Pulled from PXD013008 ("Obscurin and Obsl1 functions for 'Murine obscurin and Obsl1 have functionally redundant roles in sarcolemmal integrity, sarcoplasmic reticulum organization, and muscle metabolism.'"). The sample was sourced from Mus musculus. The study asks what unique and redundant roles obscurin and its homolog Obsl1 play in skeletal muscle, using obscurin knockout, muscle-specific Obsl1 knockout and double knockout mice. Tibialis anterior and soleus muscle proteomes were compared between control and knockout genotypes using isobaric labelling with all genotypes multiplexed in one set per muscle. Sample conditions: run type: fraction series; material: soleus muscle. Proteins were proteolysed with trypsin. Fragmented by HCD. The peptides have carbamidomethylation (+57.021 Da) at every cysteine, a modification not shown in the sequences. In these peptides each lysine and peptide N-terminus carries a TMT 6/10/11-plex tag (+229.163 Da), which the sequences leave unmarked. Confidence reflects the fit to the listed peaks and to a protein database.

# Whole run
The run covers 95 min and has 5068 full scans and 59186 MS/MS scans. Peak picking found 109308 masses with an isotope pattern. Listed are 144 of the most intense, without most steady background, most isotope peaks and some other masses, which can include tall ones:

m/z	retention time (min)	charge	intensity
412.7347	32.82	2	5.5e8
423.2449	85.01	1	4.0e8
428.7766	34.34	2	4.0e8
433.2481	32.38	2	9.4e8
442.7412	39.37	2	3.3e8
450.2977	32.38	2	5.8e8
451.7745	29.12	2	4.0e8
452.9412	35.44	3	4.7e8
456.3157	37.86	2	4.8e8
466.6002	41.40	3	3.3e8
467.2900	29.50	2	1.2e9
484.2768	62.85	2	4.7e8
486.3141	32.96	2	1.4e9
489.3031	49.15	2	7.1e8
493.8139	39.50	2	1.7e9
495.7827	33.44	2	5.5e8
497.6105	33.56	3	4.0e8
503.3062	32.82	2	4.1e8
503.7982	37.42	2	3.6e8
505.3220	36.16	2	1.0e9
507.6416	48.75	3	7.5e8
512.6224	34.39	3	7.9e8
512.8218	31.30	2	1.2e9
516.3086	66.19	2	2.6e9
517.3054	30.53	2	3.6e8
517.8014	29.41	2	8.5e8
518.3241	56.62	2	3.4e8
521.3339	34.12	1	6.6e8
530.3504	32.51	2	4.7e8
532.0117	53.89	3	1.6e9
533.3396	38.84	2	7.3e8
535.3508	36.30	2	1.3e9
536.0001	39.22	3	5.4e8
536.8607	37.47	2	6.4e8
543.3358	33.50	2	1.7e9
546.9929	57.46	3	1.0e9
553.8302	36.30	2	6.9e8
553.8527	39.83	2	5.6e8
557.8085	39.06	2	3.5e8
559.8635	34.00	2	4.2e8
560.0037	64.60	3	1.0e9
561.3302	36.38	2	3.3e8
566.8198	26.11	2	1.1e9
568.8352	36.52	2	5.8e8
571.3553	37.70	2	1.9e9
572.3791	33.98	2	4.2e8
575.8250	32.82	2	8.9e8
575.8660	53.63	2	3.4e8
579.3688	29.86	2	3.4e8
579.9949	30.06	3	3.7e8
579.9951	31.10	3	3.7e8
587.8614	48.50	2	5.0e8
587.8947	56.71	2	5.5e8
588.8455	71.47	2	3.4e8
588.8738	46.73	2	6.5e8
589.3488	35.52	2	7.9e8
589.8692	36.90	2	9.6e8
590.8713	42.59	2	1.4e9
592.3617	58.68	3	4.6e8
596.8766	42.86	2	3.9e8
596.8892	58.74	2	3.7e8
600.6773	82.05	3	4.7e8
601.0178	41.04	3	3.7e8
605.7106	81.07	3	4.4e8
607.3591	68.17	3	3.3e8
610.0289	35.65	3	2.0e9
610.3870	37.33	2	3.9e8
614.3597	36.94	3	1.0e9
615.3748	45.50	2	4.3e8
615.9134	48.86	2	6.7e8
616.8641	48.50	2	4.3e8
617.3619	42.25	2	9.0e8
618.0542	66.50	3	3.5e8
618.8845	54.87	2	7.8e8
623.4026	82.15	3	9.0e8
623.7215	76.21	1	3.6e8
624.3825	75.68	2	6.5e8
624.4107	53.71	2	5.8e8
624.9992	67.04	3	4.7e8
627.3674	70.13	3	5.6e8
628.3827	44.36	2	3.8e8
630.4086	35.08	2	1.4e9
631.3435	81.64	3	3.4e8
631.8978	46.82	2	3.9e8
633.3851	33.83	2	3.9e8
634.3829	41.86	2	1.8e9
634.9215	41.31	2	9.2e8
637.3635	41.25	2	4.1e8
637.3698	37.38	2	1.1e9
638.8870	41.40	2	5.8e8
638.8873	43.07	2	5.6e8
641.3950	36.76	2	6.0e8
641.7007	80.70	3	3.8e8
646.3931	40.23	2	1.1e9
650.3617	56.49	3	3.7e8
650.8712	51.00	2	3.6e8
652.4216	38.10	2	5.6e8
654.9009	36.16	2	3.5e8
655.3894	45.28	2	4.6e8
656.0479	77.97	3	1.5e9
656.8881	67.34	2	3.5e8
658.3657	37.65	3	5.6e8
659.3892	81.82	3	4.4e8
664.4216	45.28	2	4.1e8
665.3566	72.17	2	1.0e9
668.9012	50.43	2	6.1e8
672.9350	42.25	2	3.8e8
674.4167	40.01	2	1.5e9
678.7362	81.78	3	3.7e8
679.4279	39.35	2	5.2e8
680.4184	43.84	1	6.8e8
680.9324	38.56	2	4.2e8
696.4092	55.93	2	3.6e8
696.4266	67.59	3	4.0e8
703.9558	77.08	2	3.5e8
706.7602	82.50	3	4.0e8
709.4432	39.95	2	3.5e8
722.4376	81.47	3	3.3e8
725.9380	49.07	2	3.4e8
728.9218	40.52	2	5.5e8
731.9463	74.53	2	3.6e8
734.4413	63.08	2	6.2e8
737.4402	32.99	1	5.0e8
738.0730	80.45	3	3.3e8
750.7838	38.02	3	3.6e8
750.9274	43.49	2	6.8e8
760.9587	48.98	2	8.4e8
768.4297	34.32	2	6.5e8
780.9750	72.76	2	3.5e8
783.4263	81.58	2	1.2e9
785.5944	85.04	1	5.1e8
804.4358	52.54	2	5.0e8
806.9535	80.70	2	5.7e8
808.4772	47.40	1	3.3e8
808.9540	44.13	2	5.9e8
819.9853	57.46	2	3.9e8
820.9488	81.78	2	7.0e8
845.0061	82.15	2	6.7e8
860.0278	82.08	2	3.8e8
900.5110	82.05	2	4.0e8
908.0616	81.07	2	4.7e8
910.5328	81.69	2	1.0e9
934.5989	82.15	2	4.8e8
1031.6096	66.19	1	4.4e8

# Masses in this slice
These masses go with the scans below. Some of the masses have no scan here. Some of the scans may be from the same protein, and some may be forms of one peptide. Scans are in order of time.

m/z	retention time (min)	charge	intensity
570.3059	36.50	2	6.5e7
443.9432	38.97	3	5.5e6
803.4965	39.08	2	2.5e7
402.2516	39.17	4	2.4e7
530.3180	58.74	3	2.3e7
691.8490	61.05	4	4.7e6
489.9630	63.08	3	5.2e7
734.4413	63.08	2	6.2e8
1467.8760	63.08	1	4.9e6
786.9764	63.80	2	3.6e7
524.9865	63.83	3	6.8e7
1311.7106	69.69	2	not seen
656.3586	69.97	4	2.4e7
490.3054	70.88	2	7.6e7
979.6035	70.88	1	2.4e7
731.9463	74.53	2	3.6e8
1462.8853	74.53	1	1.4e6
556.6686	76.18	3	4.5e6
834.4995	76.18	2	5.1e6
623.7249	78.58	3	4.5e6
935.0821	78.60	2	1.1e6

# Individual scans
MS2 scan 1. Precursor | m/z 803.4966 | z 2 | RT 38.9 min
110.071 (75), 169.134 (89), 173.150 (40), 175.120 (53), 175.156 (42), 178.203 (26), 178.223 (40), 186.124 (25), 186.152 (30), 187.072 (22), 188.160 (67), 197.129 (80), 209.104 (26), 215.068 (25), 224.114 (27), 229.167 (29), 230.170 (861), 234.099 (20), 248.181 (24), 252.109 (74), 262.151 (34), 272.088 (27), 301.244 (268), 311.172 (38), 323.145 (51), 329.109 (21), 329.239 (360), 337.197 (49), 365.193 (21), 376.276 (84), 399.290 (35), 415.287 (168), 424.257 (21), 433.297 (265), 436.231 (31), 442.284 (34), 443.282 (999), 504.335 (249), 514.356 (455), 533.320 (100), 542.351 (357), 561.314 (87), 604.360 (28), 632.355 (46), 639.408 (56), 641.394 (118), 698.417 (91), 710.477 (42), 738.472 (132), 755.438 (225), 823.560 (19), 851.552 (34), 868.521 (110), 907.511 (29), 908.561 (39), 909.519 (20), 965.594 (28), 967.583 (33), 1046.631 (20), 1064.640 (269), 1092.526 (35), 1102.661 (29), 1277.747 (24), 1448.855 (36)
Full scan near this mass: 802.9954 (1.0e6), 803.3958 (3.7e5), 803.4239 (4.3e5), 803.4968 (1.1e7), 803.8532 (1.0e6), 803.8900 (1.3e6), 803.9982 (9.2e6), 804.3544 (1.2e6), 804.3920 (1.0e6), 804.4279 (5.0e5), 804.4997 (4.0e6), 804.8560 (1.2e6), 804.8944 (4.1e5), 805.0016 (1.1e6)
Ion assignments: 376.276 y1, 433.297 y2, 504.335 y3, 641.394 y4, 698.417 y5, 755.438 y6, 868.521 y7, 967.583 y8, 1064.640 y9, 1277.747 y11, 329.239 b1, 443.282 b2, 542.351 b3, 639.408 b4, 738.472 b5, 851.552 b6, 965.594 b8, 1102.661 b9, 301.244 a1, 415.287 a2, 514.356 a3, 710.477 a5, 823.560 a6, 169.134 VP-CO internal, 197.129 VP internal, 209.104 HA internal, 252.109 GGH internal, 311.172 NVP internal, 323.145 GGHA internal, 365.193 IGGH internal, 424.257 PVIGG internal, 561.314 PVIGGH internal, 110.071 H immonium, 230.170 whole tag
Possible identities:
1) VNVPVIGGHAGK [very strong]
From: Malate dehydrogenase, mitochondrial (Mdh2, P08249)

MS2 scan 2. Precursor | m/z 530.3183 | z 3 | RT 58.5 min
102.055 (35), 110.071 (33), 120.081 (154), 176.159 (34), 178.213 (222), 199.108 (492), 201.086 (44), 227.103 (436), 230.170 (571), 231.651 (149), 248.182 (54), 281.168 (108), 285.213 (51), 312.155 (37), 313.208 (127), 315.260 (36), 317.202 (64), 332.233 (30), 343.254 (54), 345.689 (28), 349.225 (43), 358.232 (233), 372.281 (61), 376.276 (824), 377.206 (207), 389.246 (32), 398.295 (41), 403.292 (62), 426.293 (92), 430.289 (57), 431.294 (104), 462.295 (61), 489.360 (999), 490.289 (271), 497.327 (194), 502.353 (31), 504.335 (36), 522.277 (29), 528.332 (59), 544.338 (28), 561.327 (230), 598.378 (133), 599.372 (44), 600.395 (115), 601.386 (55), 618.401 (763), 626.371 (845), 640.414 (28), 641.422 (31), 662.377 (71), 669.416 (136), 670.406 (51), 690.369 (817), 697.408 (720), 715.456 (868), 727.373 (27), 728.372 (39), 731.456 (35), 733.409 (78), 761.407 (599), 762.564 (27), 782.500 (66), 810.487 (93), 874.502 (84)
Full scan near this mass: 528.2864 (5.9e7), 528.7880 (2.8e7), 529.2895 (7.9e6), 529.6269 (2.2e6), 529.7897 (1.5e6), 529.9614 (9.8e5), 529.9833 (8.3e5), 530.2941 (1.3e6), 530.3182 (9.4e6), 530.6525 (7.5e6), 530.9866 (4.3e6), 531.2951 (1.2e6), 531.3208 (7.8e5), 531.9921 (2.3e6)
Ion assignments: 376.276 y1, 489.360 y2, 618.401 y3, 715.456 y4, 358.232 y4^2, 377.206 b1, 490.289 b2, 561.327 b3, 690.369 b4, 761.407 b5, 600.395 y3-H2O, 349.225 y4-H2O^2, 426.293 b2-CH4SO, 497.327 b3-CH4SO, 626.371 b4-CH4SO, 697.408 b5-CH4SO, 810.487 b6-CH4SO, 462.295 a2, 662.377 a4, 733.409 a5, 199.108 PE-CO internal, 201.086 AE internal, 227.103 PE internal, 102.055 E immonium, 230.170 whole tag
Possible identities:
1) M[Oxidation]IAEAIPELK [very strong]
From: Malate dehydrogenase, mitochondrial (Mdh2, P08249)

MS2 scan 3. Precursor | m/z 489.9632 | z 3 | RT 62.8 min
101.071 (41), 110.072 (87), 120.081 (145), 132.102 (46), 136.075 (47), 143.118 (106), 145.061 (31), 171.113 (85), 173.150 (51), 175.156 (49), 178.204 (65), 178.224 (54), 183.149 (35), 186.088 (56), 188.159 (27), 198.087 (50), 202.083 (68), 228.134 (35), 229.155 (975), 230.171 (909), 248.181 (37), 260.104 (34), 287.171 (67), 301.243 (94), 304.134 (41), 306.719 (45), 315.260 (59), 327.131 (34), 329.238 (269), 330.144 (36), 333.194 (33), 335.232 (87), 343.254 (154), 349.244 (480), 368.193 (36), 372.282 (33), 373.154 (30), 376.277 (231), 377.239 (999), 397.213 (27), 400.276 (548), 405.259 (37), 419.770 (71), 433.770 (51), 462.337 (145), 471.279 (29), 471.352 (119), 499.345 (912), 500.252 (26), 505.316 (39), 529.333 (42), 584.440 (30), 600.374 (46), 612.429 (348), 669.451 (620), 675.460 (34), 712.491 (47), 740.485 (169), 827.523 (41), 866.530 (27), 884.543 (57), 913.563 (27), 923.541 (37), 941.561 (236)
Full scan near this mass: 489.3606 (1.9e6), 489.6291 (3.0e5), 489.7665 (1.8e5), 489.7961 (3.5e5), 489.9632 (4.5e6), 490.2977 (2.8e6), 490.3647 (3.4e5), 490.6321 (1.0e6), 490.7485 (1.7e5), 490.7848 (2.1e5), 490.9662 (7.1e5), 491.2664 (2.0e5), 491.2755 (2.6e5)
Ion assignments: 132.102 y1, 229.155 y2, 329.238 b1, 400.276 b2, 499.345 b3, 612.429 b4, 669.451 b5, 740.485 b6, 827.523 b7, 884.543 b8, 941.561 b9, 397.213 y4-NH3, 866.530 b8-H2O, 301.243 a1, 372.282 a2, 471.352 a3, 712.491 a6, 913.563 a9, 143.118 AV-CO internal, 145.061 SG internal, 171.113 AV internal, 186.088 GQ internal, 202.083 SGG internal, 228.134 GGI internal, 101.071 Q immonium, 230.171 whole tag
Possible identities:
1) VAVLGASGGIGQPL [very strong]
From: Malate dehydrogenase, mitochondrial (Mdh2, P08249)

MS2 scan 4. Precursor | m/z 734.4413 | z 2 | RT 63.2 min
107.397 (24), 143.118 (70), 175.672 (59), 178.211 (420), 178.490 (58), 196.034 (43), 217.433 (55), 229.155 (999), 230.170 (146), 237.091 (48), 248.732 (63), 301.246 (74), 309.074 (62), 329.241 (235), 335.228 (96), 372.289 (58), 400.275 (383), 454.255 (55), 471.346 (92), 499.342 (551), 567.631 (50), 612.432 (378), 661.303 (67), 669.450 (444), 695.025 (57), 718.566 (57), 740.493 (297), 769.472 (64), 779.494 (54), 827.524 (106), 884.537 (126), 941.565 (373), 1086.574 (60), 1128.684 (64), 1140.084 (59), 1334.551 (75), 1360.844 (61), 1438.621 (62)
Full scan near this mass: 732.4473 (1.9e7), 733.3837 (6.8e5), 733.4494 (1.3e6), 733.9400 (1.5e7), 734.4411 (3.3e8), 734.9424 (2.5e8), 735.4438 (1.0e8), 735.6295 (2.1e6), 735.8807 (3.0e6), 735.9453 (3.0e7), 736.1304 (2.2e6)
The same neutral mass as scan 3, in a different charge state and at about the same time. The peaks in common include scan 3's b3, b4, b5, b6, b7, b8, b9 and y2.
Ion assignments: 229.155 y2, 329.241 b1, 400.275 b2, 499.342 b3, 612.432 b4, 669.450 b5, 740.493 b6, 827.524 b7, 884.537 b8, 941.565 b9, 301.246 a1, 471.346 a3, 230.170 whole tag
Possible identities:
1) VAVLGASGGIGQPL [very strong]
From: Malate dehydrogenase, mitochondrial (Mdh2, P08249)

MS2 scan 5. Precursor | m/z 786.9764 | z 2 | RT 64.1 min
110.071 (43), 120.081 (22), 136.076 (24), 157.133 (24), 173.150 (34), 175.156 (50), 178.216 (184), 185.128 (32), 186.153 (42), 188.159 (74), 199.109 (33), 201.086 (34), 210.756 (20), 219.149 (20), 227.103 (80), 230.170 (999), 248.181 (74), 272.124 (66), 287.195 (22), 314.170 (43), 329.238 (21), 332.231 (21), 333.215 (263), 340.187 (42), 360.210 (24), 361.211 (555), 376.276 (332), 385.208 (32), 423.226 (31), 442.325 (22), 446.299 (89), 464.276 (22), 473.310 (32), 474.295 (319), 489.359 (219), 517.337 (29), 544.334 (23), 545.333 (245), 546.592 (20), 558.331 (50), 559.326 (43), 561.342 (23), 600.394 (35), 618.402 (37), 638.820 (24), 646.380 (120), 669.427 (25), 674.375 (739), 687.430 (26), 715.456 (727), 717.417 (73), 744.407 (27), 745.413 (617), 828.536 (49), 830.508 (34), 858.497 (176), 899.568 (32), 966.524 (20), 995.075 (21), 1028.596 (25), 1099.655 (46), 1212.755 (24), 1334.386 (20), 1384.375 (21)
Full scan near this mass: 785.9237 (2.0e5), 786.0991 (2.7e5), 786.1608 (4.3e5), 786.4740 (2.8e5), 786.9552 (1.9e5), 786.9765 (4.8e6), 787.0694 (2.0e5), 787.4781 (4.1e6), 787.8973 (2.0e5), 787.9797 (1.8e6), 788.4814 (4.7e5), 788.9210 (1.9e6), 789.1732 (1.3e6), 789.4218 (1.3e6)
Against scan 2, this peptide measures about 15.99 Da lighter. Shared peaks include scan 2's y1, y2, y3 and y4. Moved by the same mass: scan 2's b1 to 361.211, b2 to 474.295, b3 to 545.333, b4 to 674.375, b5 to 745.413.
Ion assignments: 376.276 y1, 489.359 y2, 618.402 y3, 715.456 y4, 828.536 y5, 899.568 y6, 1099.655 y8, 361.211 b1, 474.295 b2, 545.333 b3, 674.375 b4, 745.413 b5, 858.497 b6, 600.394 y3-H2O, 333.215 a1, 446.299 a2, 517.337 a3, 646.380 a4, 717.417 a5, 157.133 IA-CO internal, 185.128 IA internal, 199.109 PE-CO internal, 201.086 AE internal, 227.103 PE internal, 272.124 AEA internal, 314.170 IAE internal, 340.187 IPE internal, 385.208 IAEA internal, 230.170 whole tag
Possible identities:
1) MIAEAIPELK [very strong]
From: Malate dehydrogenase, mitochondrial (Mdh2, P08249)

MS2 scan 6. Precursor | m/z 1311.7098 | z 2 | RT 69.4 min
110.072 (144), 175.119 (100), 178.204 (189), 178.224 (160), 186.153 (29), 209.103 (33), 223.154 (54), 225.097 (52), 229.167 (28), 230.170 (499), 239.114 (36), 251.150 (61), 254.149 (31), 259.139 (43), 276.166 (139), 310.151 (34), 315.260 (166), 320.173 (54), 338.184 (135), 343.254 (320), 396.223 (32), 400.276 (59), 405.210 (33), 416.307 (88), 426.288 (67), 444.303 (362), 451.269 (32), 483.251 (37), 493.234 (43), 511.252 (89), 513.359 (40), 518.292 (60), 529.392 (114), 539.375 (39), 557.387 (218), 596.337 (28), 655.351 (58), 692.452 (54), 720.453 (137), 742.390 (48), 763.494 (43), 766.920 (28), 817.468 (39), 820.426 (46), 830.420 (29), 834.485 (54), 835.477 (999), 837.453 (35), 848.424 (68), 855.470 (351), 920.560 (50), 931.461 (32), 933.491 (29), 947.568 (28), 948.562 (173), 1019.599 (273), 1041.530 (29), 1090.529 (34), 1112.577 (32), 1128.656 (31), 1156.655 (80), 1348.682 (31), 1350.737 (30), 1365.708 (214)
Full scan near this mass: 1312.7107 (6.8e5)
Ion assignments: 175.119 y1, 276.166 y2, 405.210 y3, 518.292 y4, 655.351 y5, 742.390 y6, 855.470 y7, 1041.530 y9, 1112.577 y10, 1365.708 y13, 343.254 b1, 444.303 b2, 557.387 b3, 720.453 b4, 835.477 b5, 948.562 b6, 1019.599 b7, 1156.655 b8, 259.139 y2-NH3, 837.453 y7-H2O, 1348.682 y13-NH3, 426.288 b2-H2O, 539.375 b3-H2O, 817.468 b5-H2O, 315.260 a1, 416.307 a2, 529.392 a3, 692.452 a4, 920.560 a6, 1128.656 a8, 209.103 AH internal, 223.154 HI-CO internal, 225.097 SH internal, 239.114 HT internal, 251.150 HI internal, 254.149 PGV internal, 310.151 AHT internal, 320.173 LSH-H2O internal, 338.184 LSH internal, 396.223 PGVAA internal, 451.269 LSHI internal, 493.234 TLYD internal, 511.252 PGVAAD internal, 110.072 H immonium, 230.170 whole tag
Possible identities:
1) LTLYDIAHTPGVAADLSHIETR [very strong]
From: Malate dehydrogenase, mitochondrial (Mdh2, P08249)

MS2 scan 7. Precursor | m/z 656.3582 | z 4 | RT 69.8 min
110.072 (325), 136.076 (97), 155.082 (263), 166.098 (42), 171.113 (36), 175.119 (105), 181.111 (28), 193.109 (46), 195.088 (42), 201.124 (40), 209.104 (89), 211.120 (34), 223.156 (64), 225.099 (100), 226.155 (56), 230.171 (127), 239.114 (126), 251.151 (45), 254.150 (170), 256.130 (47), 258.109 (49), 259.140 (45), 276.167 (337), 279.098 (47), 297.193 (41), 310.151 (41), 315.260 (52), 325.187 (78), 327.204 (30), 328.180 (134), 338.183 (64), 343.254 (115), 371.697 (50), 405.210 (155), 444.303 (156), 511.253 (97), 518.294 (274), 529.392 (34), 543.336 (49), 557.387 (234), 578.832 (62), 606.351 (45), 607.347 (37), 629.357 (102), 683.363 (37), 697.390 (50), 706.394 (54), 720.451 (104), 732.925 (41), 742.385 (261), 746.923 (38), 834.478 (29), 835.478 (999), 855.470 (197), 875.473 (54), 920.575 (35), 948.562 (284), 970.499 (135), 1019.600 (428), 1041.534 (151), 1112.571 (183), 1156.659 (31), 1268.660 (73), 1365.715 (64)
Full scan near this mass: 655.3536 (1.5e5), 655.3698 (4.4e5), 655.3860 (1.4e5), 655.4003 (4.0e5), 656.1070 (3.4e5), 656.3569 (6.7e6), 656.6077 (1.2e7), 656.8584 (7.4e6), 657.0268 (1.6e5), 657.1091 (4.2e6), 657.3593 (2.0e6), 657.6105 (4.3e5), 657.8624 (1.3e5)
Same neutral mass as scan 6, in a different charge state and at about the same time. Recurring here: scan 6's y2, y3, y4, y6, y7, y9, y10 and y13.
Ion assignments: 175.119 y1, 276.167 y2, 405.210 y3, 518.294 y4, 328.180 y5^2, 742.385 y6, 371.697 y6^2, 855.470 y7, 970.499 y8, 1041.534 y9, 1112.571 y10, 1268.660 y12, 1365.715 y13, 683.363 y13^2, 343.254 b1, 444.303 b2, 557.387 b3, 720.451 b4, 835.478 b5, 948.562 b6, 1019.600 b7, 1156.659 b8, 578.832 b8^2, 629.357 b9^2, 706.394 b11^2, 259.140 y2-NH3, 697.390 b11-H2O^2, 746.923 b12-H2O^2, 875.473 b15-H2O^2, 315.260 a1, 529.392 a3, 155.082 PG internal, 171.113 VA internal, 181.111 AH-CO internal, 201.124 LS internal, 209.104 AH internal, 211.120 HT-CO internal, 223.156 HI-CO internal, 225.099 SH internal, 239.114 HT internal, 251.151 HI internal, 254.150 PGV internal, 256.130 TPG internal, 258.109 AAD internal, 279.098 YD internal, 310.151 AHT internal, 325.187 PGVA internal, 338.183 LSH internal, 511.253 PGVAAD internal, 110.072 H immonium, 136.076 Y immonium, 230.171 whole tag
Possible identities:
1) LTLYDIAHTPGVAADLSHIETR [very strong]
From: Malate dehydrogenase, mitochondrial (Mdh2, P08249)

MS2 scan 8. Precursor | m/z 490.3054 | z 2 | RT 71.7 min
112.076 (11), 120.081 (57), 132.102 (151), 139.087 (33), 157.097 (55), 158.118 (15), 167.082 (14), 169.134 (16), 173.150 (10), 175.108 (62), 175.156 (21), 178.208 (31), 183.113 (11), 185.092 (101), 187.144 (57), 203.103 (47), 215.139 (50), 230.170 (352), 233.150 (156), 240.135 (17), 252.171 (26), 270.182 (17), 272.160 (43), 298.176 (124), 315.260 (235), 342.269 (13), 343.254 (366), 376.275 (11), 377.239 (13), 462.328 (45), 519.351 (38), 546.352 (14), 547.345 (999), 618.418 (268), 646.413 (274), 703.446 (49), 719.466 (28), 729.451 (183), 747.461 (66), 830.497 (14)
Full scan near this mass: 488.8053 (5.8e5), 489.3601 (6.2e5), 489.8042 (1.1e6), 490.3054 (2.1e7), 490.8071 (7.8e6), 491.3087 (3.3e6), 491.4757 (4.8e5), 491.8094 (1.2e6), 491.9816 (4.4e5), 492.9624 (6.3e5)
Ion assignments: 132.102 y1, 233.150 y2, 343.254 b1, 547.345 b3, 646.413 b4, 747.461 b5, 215.139 y2-H2O, 729.451 b5-H2O, 830.497 b6-H2O, 315.260 a1, 462.328 a2, 519.351 a3, 618.418 a4, 719.466 a5, 157.097 GV internal, 175.108 TT-CO internal, 185.092 TT-H2O internal, 203.103 TT internal, 120.081 F immonium, 230.170 whole tag
Possible identities:
1) IFGVTTL [strong]
From: Malate dehydrogenase, mitochondrial (Mdh2, P08249)

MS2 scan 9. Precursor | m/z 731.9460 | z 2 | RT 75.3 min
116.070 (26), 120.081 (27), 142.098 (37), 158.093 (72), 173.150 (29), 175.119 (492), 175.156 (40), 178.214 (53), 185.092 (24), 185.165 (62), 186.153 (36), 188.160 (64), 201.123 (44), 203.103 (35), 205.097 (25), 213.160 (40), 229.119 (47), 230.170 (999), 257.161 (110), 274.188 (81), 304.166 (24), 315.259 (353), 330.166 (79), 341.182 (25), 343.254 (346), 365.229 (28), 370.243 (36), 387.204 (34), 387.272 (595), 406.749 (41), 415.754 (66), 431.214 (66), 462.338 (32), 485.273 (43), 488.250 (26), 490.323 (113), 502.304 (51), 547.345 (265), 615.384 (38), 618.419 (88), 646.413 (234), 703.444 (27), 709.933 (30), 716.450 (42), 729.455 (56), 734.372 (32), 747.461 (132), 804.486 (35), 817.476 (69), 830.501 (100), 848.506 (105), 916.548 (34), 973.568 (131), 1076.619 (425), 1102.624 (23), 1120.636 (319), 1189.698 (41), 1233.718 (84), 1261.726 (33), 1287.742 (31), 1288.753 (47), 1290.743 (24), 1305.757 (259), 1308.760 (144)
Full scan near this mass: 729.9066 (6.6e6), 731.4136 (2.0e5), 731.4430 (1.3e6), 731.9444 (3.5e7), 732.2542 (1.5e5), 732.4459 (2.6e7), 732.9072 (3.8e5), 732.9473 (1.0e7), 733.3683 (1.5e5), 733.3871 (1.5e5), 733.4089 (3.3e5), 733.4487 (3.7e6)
Relative to scan 8, this peptide measures about 483.28 Da heavier. Shared peaks include that scan's b1, b3, b4 and b5. Shifted by that mass: that scan's y1 to 615.384 (y5 here).
Ion assignments: 175.119 y1, 274.188 y2, 387.272 y3, 502.304 y4, 615.384 y5, 817.476 y7, 916.548 y8, 973.568 y9, 1120.636 y10, 343.254 b1, 490.323 b2, 547.345 b3, 646.413 b4, 747.461 b5, 848.506 b6, 1076.619 b8, 1189.698 b9, 158.093 y1-NH3, 257.161 y2-NH3, 370.243 y3-NH3, 485.273 y4-NH3, 1102.624 y10-H2O, 729.455 b5-H2O, 830.501 b6-H2O, 315.259 a1, 618.419 a4, 185.092 TT-H2O internal, 185.165 IV-CO internal, 201.123 VT internal, 203.103 TT internal, 205.097 FG internal, 213.160 IV internal, 229.119 LD internal, 304.166 FGV internal, 330.166 TLD internal, 431.214 TTLD internal, 120.081 F immonium, 230.170 whole tag
Possible identities:
1) IFGVTTLDIVR [very strong]
From: Malate dehydrogenase, mitochondrial (Mdh2, P08249)

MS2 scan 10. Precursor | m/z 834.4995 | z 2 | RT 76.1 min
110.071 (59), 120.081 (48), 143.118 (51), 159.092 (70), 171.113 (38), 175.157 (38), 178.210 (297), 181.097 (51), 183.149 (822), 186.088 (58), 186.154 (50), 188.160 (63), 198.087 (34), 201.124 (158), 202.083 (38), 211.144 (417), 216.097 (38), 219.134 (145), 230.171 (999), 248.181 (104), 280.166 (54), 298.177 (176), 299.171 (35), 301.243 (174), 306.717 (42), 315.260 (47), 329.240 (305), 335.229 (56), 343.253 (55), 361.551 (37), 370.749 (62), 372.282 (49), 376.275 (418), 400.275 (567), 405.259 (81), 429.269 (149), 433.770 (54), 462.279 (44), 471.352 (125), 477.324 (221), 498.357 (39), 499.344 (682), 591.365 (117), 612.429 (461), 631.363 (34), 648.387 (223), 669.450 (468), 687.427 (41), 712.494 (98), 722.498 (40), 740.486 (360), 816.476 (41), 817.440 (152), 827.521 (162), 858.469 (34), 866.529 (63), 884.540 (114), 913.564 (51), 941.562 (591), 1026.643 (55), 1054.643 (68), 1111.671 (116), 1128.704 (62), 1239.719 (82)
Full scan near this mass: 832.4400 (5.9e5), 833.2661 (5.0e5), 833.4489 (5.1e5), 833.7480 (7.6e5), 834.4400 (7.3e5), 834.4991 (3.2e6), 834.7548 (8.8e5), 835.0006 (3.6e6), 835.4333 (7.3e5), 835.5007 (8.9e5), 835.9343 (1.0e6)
Relative to scan 4, this peptide measures about 200.12 Da heavier. Recurring here: that scan's b2, b3, b4, b5, b6, b7, b8 and b9. Moved by the same mass: that scan's y2 to 429.269 (y4 here).
Ion assignments: 219.134 y2, 429.269 y4, 329.240 b1, 400.275 b2, 499.344 b3, 612.429 b4, 669.450 b5, 740.486 b6, 827.521 b7, 884.540 b8, 941.562 b9, 1054.643 b10, 1111.671 b11, 1239.719 b12, 201.124 y2-H2O, 866.529 b8-H2O, 301.243 a1, 372.282 a2, 471.352 a3, 712.494 a6, 913.564 a9, 143.118 AV-CO internal, 171.113 AV internal, 183.149 PL-CO internal, 186.088 GQ internal, 198.087 GAS-H2O internal, 202.083 SGG internal, 211.144 PL internal, 216.097 GAS internal, 280.166 PLS-H2O internal, 298.177 PLS internal, 299.171 IGQ internal, 230.171 whole tag
Possible identities:
1) VAVLGASGGIGQPLSL [very strong]
From: Malate dehydrogenase, mitochondrial (Mdh2, P08249)

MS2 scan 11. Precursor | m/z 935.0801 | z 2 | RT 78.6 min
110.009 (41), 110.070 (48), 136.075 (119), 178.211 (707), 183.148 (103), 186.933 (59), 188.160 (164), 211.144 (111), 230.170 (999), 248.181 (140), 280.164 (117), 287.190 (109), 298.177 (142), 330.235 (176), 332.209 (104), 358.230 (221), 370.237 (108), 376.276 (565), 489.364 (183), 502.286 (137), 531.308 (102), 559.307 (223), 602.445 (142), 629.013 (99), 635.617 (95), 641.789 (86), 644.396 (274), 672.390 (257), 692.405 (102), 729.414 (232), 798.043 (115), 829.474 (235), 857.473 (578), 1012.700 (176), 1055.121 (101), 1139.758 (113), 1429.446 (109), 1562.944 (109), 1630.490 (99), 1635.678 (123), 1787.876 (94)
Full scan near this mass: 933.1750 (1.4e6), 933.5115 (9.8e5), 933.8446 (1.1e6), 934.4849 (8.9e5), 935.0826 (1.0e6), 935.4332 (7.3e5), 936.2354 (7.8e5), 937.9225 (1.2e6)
Ion assignments: 376.276 y1, 489.364 y2, 602.445 y3, 1012.700 y7, 287.190 b1, 358.230 b2, 502.286 b4, 559.307 b5, 672.390 b6, 729.414 b7, 857.473 b8, 330.235 a2, 531.308 a5, 644.396 a6, 829.474 a8, 298.177 PLS internal, 230.170 whole tag
Possible identities:
1) GASGGIGQPLSLLLK [very strong]
From: Malate dehydrogenase, mitochondrial (Mdh2, P08249)

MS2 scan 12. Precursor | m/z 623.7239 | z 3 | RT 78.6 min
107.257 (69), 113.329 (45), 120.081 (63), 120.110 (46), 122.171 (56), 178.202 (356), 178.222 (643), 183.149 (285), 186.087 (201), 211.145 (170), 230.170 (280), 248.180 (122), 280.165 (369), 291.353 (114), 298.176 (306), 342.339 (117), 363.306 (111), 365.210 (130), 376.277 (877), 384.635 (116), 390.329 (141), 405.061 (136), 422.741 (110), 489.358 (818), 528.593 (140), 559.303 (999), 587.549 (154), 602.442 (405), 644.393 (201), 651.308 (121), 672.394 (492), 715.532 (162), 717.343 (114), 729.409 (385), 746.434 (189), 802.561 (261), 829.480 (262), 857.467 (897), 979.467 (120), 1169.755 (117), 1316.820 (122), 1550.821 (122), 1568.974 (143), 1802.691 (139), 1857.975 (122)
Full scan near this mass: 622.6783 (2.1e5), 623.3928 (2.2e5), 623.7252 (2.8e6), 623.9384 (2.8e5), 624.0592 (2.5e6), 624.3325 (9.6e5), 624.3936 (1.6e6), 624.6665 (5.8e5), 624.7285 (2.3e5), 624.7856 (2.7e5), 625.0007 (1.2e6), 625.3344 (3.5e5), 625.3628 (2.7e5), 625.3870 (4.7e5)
Same neutral mass as scan 11, in a different charge state and at about the same time. Shared peaks include that scan's b5, b6, b7, b8, y1, y2 and y3.
Ion assignments: 376.277 y1, 489.358 y2, 602.442 y3, 715.532 y4, 802.561 y5, 559.303 b5, 672.394 b6, 729.409 b7, 857.467 b8, 644.393 a6, 183.149 PL-CO internal, 186.087 GQ internal, 211.145 PL internal, 280.165 PLS-H2O internal, 298.176 PLS internal, 230.170 whole tag
Possible identities:
1) GASGGIGQPLSLLLK [very strong]
From: Malate dehydrogenase, mitochondrial (Mdh2, P08249)

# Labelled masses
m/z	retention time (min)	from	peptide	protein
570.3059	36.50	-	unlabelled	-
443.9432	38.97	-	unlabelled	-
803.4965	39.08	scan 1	VNVPVIGGHAGK	Mdh2
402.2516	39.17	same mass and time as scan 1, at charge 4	VNVPVIGGHAGK	Mdh2
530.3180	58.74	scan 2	M[Oxidation]IAEAIPELK	Mdh2
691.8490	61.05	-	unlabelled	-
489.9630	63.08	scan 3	VAVLGASGGIGQPL	Mdh2
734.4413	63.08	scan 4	VAVLGASGGIGQPL	Mdh2
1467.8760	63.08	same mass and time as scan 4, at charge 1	VAVLGASGGIGQPL	Mdh2
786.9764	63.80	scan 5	MIAEAIPELK	Mdh2
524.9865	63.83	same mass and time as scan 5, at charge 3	MIAEAIPELK	Mdh2
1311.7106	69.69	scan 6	LTLYDIAHTPGVAADLSHIETR	Mdh2
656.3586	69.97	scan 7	LTLYDIAHTPGVAADLSHIETR	Mdh2
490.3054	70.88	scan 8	IFGVTTL	Mdh2
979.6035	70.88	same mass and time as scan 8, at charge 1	IFGVTTL	Mdh2
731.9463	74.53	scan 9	IFGVTTLDIVR	Mdh2
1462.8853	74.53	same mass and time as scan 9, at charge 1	IFGVTTLDIVR	Mdh2
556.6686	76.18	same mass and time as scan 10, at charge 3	VAVLGASGGIGQPLSL	Mdh2
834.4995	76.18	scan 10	VAVLGASGGIGQPLSL	Mdh2
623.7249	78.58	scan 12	GASGGIGQPLSLLLK	Mdh2
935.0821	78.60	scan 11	GASGGIGQPLSLLLK	Mdh2

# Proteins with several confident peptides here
- Scans 1, 2, 3, 4, 5, 6, 7, 8, 9, 10, 11 and 12: 8 peptides of Malate dehydrogenase, mitochondrial (Mdh2, P08249). These scans cover residues 27-45, 53-74, 166-176, 192-203 and 315-324 of its 338 residues.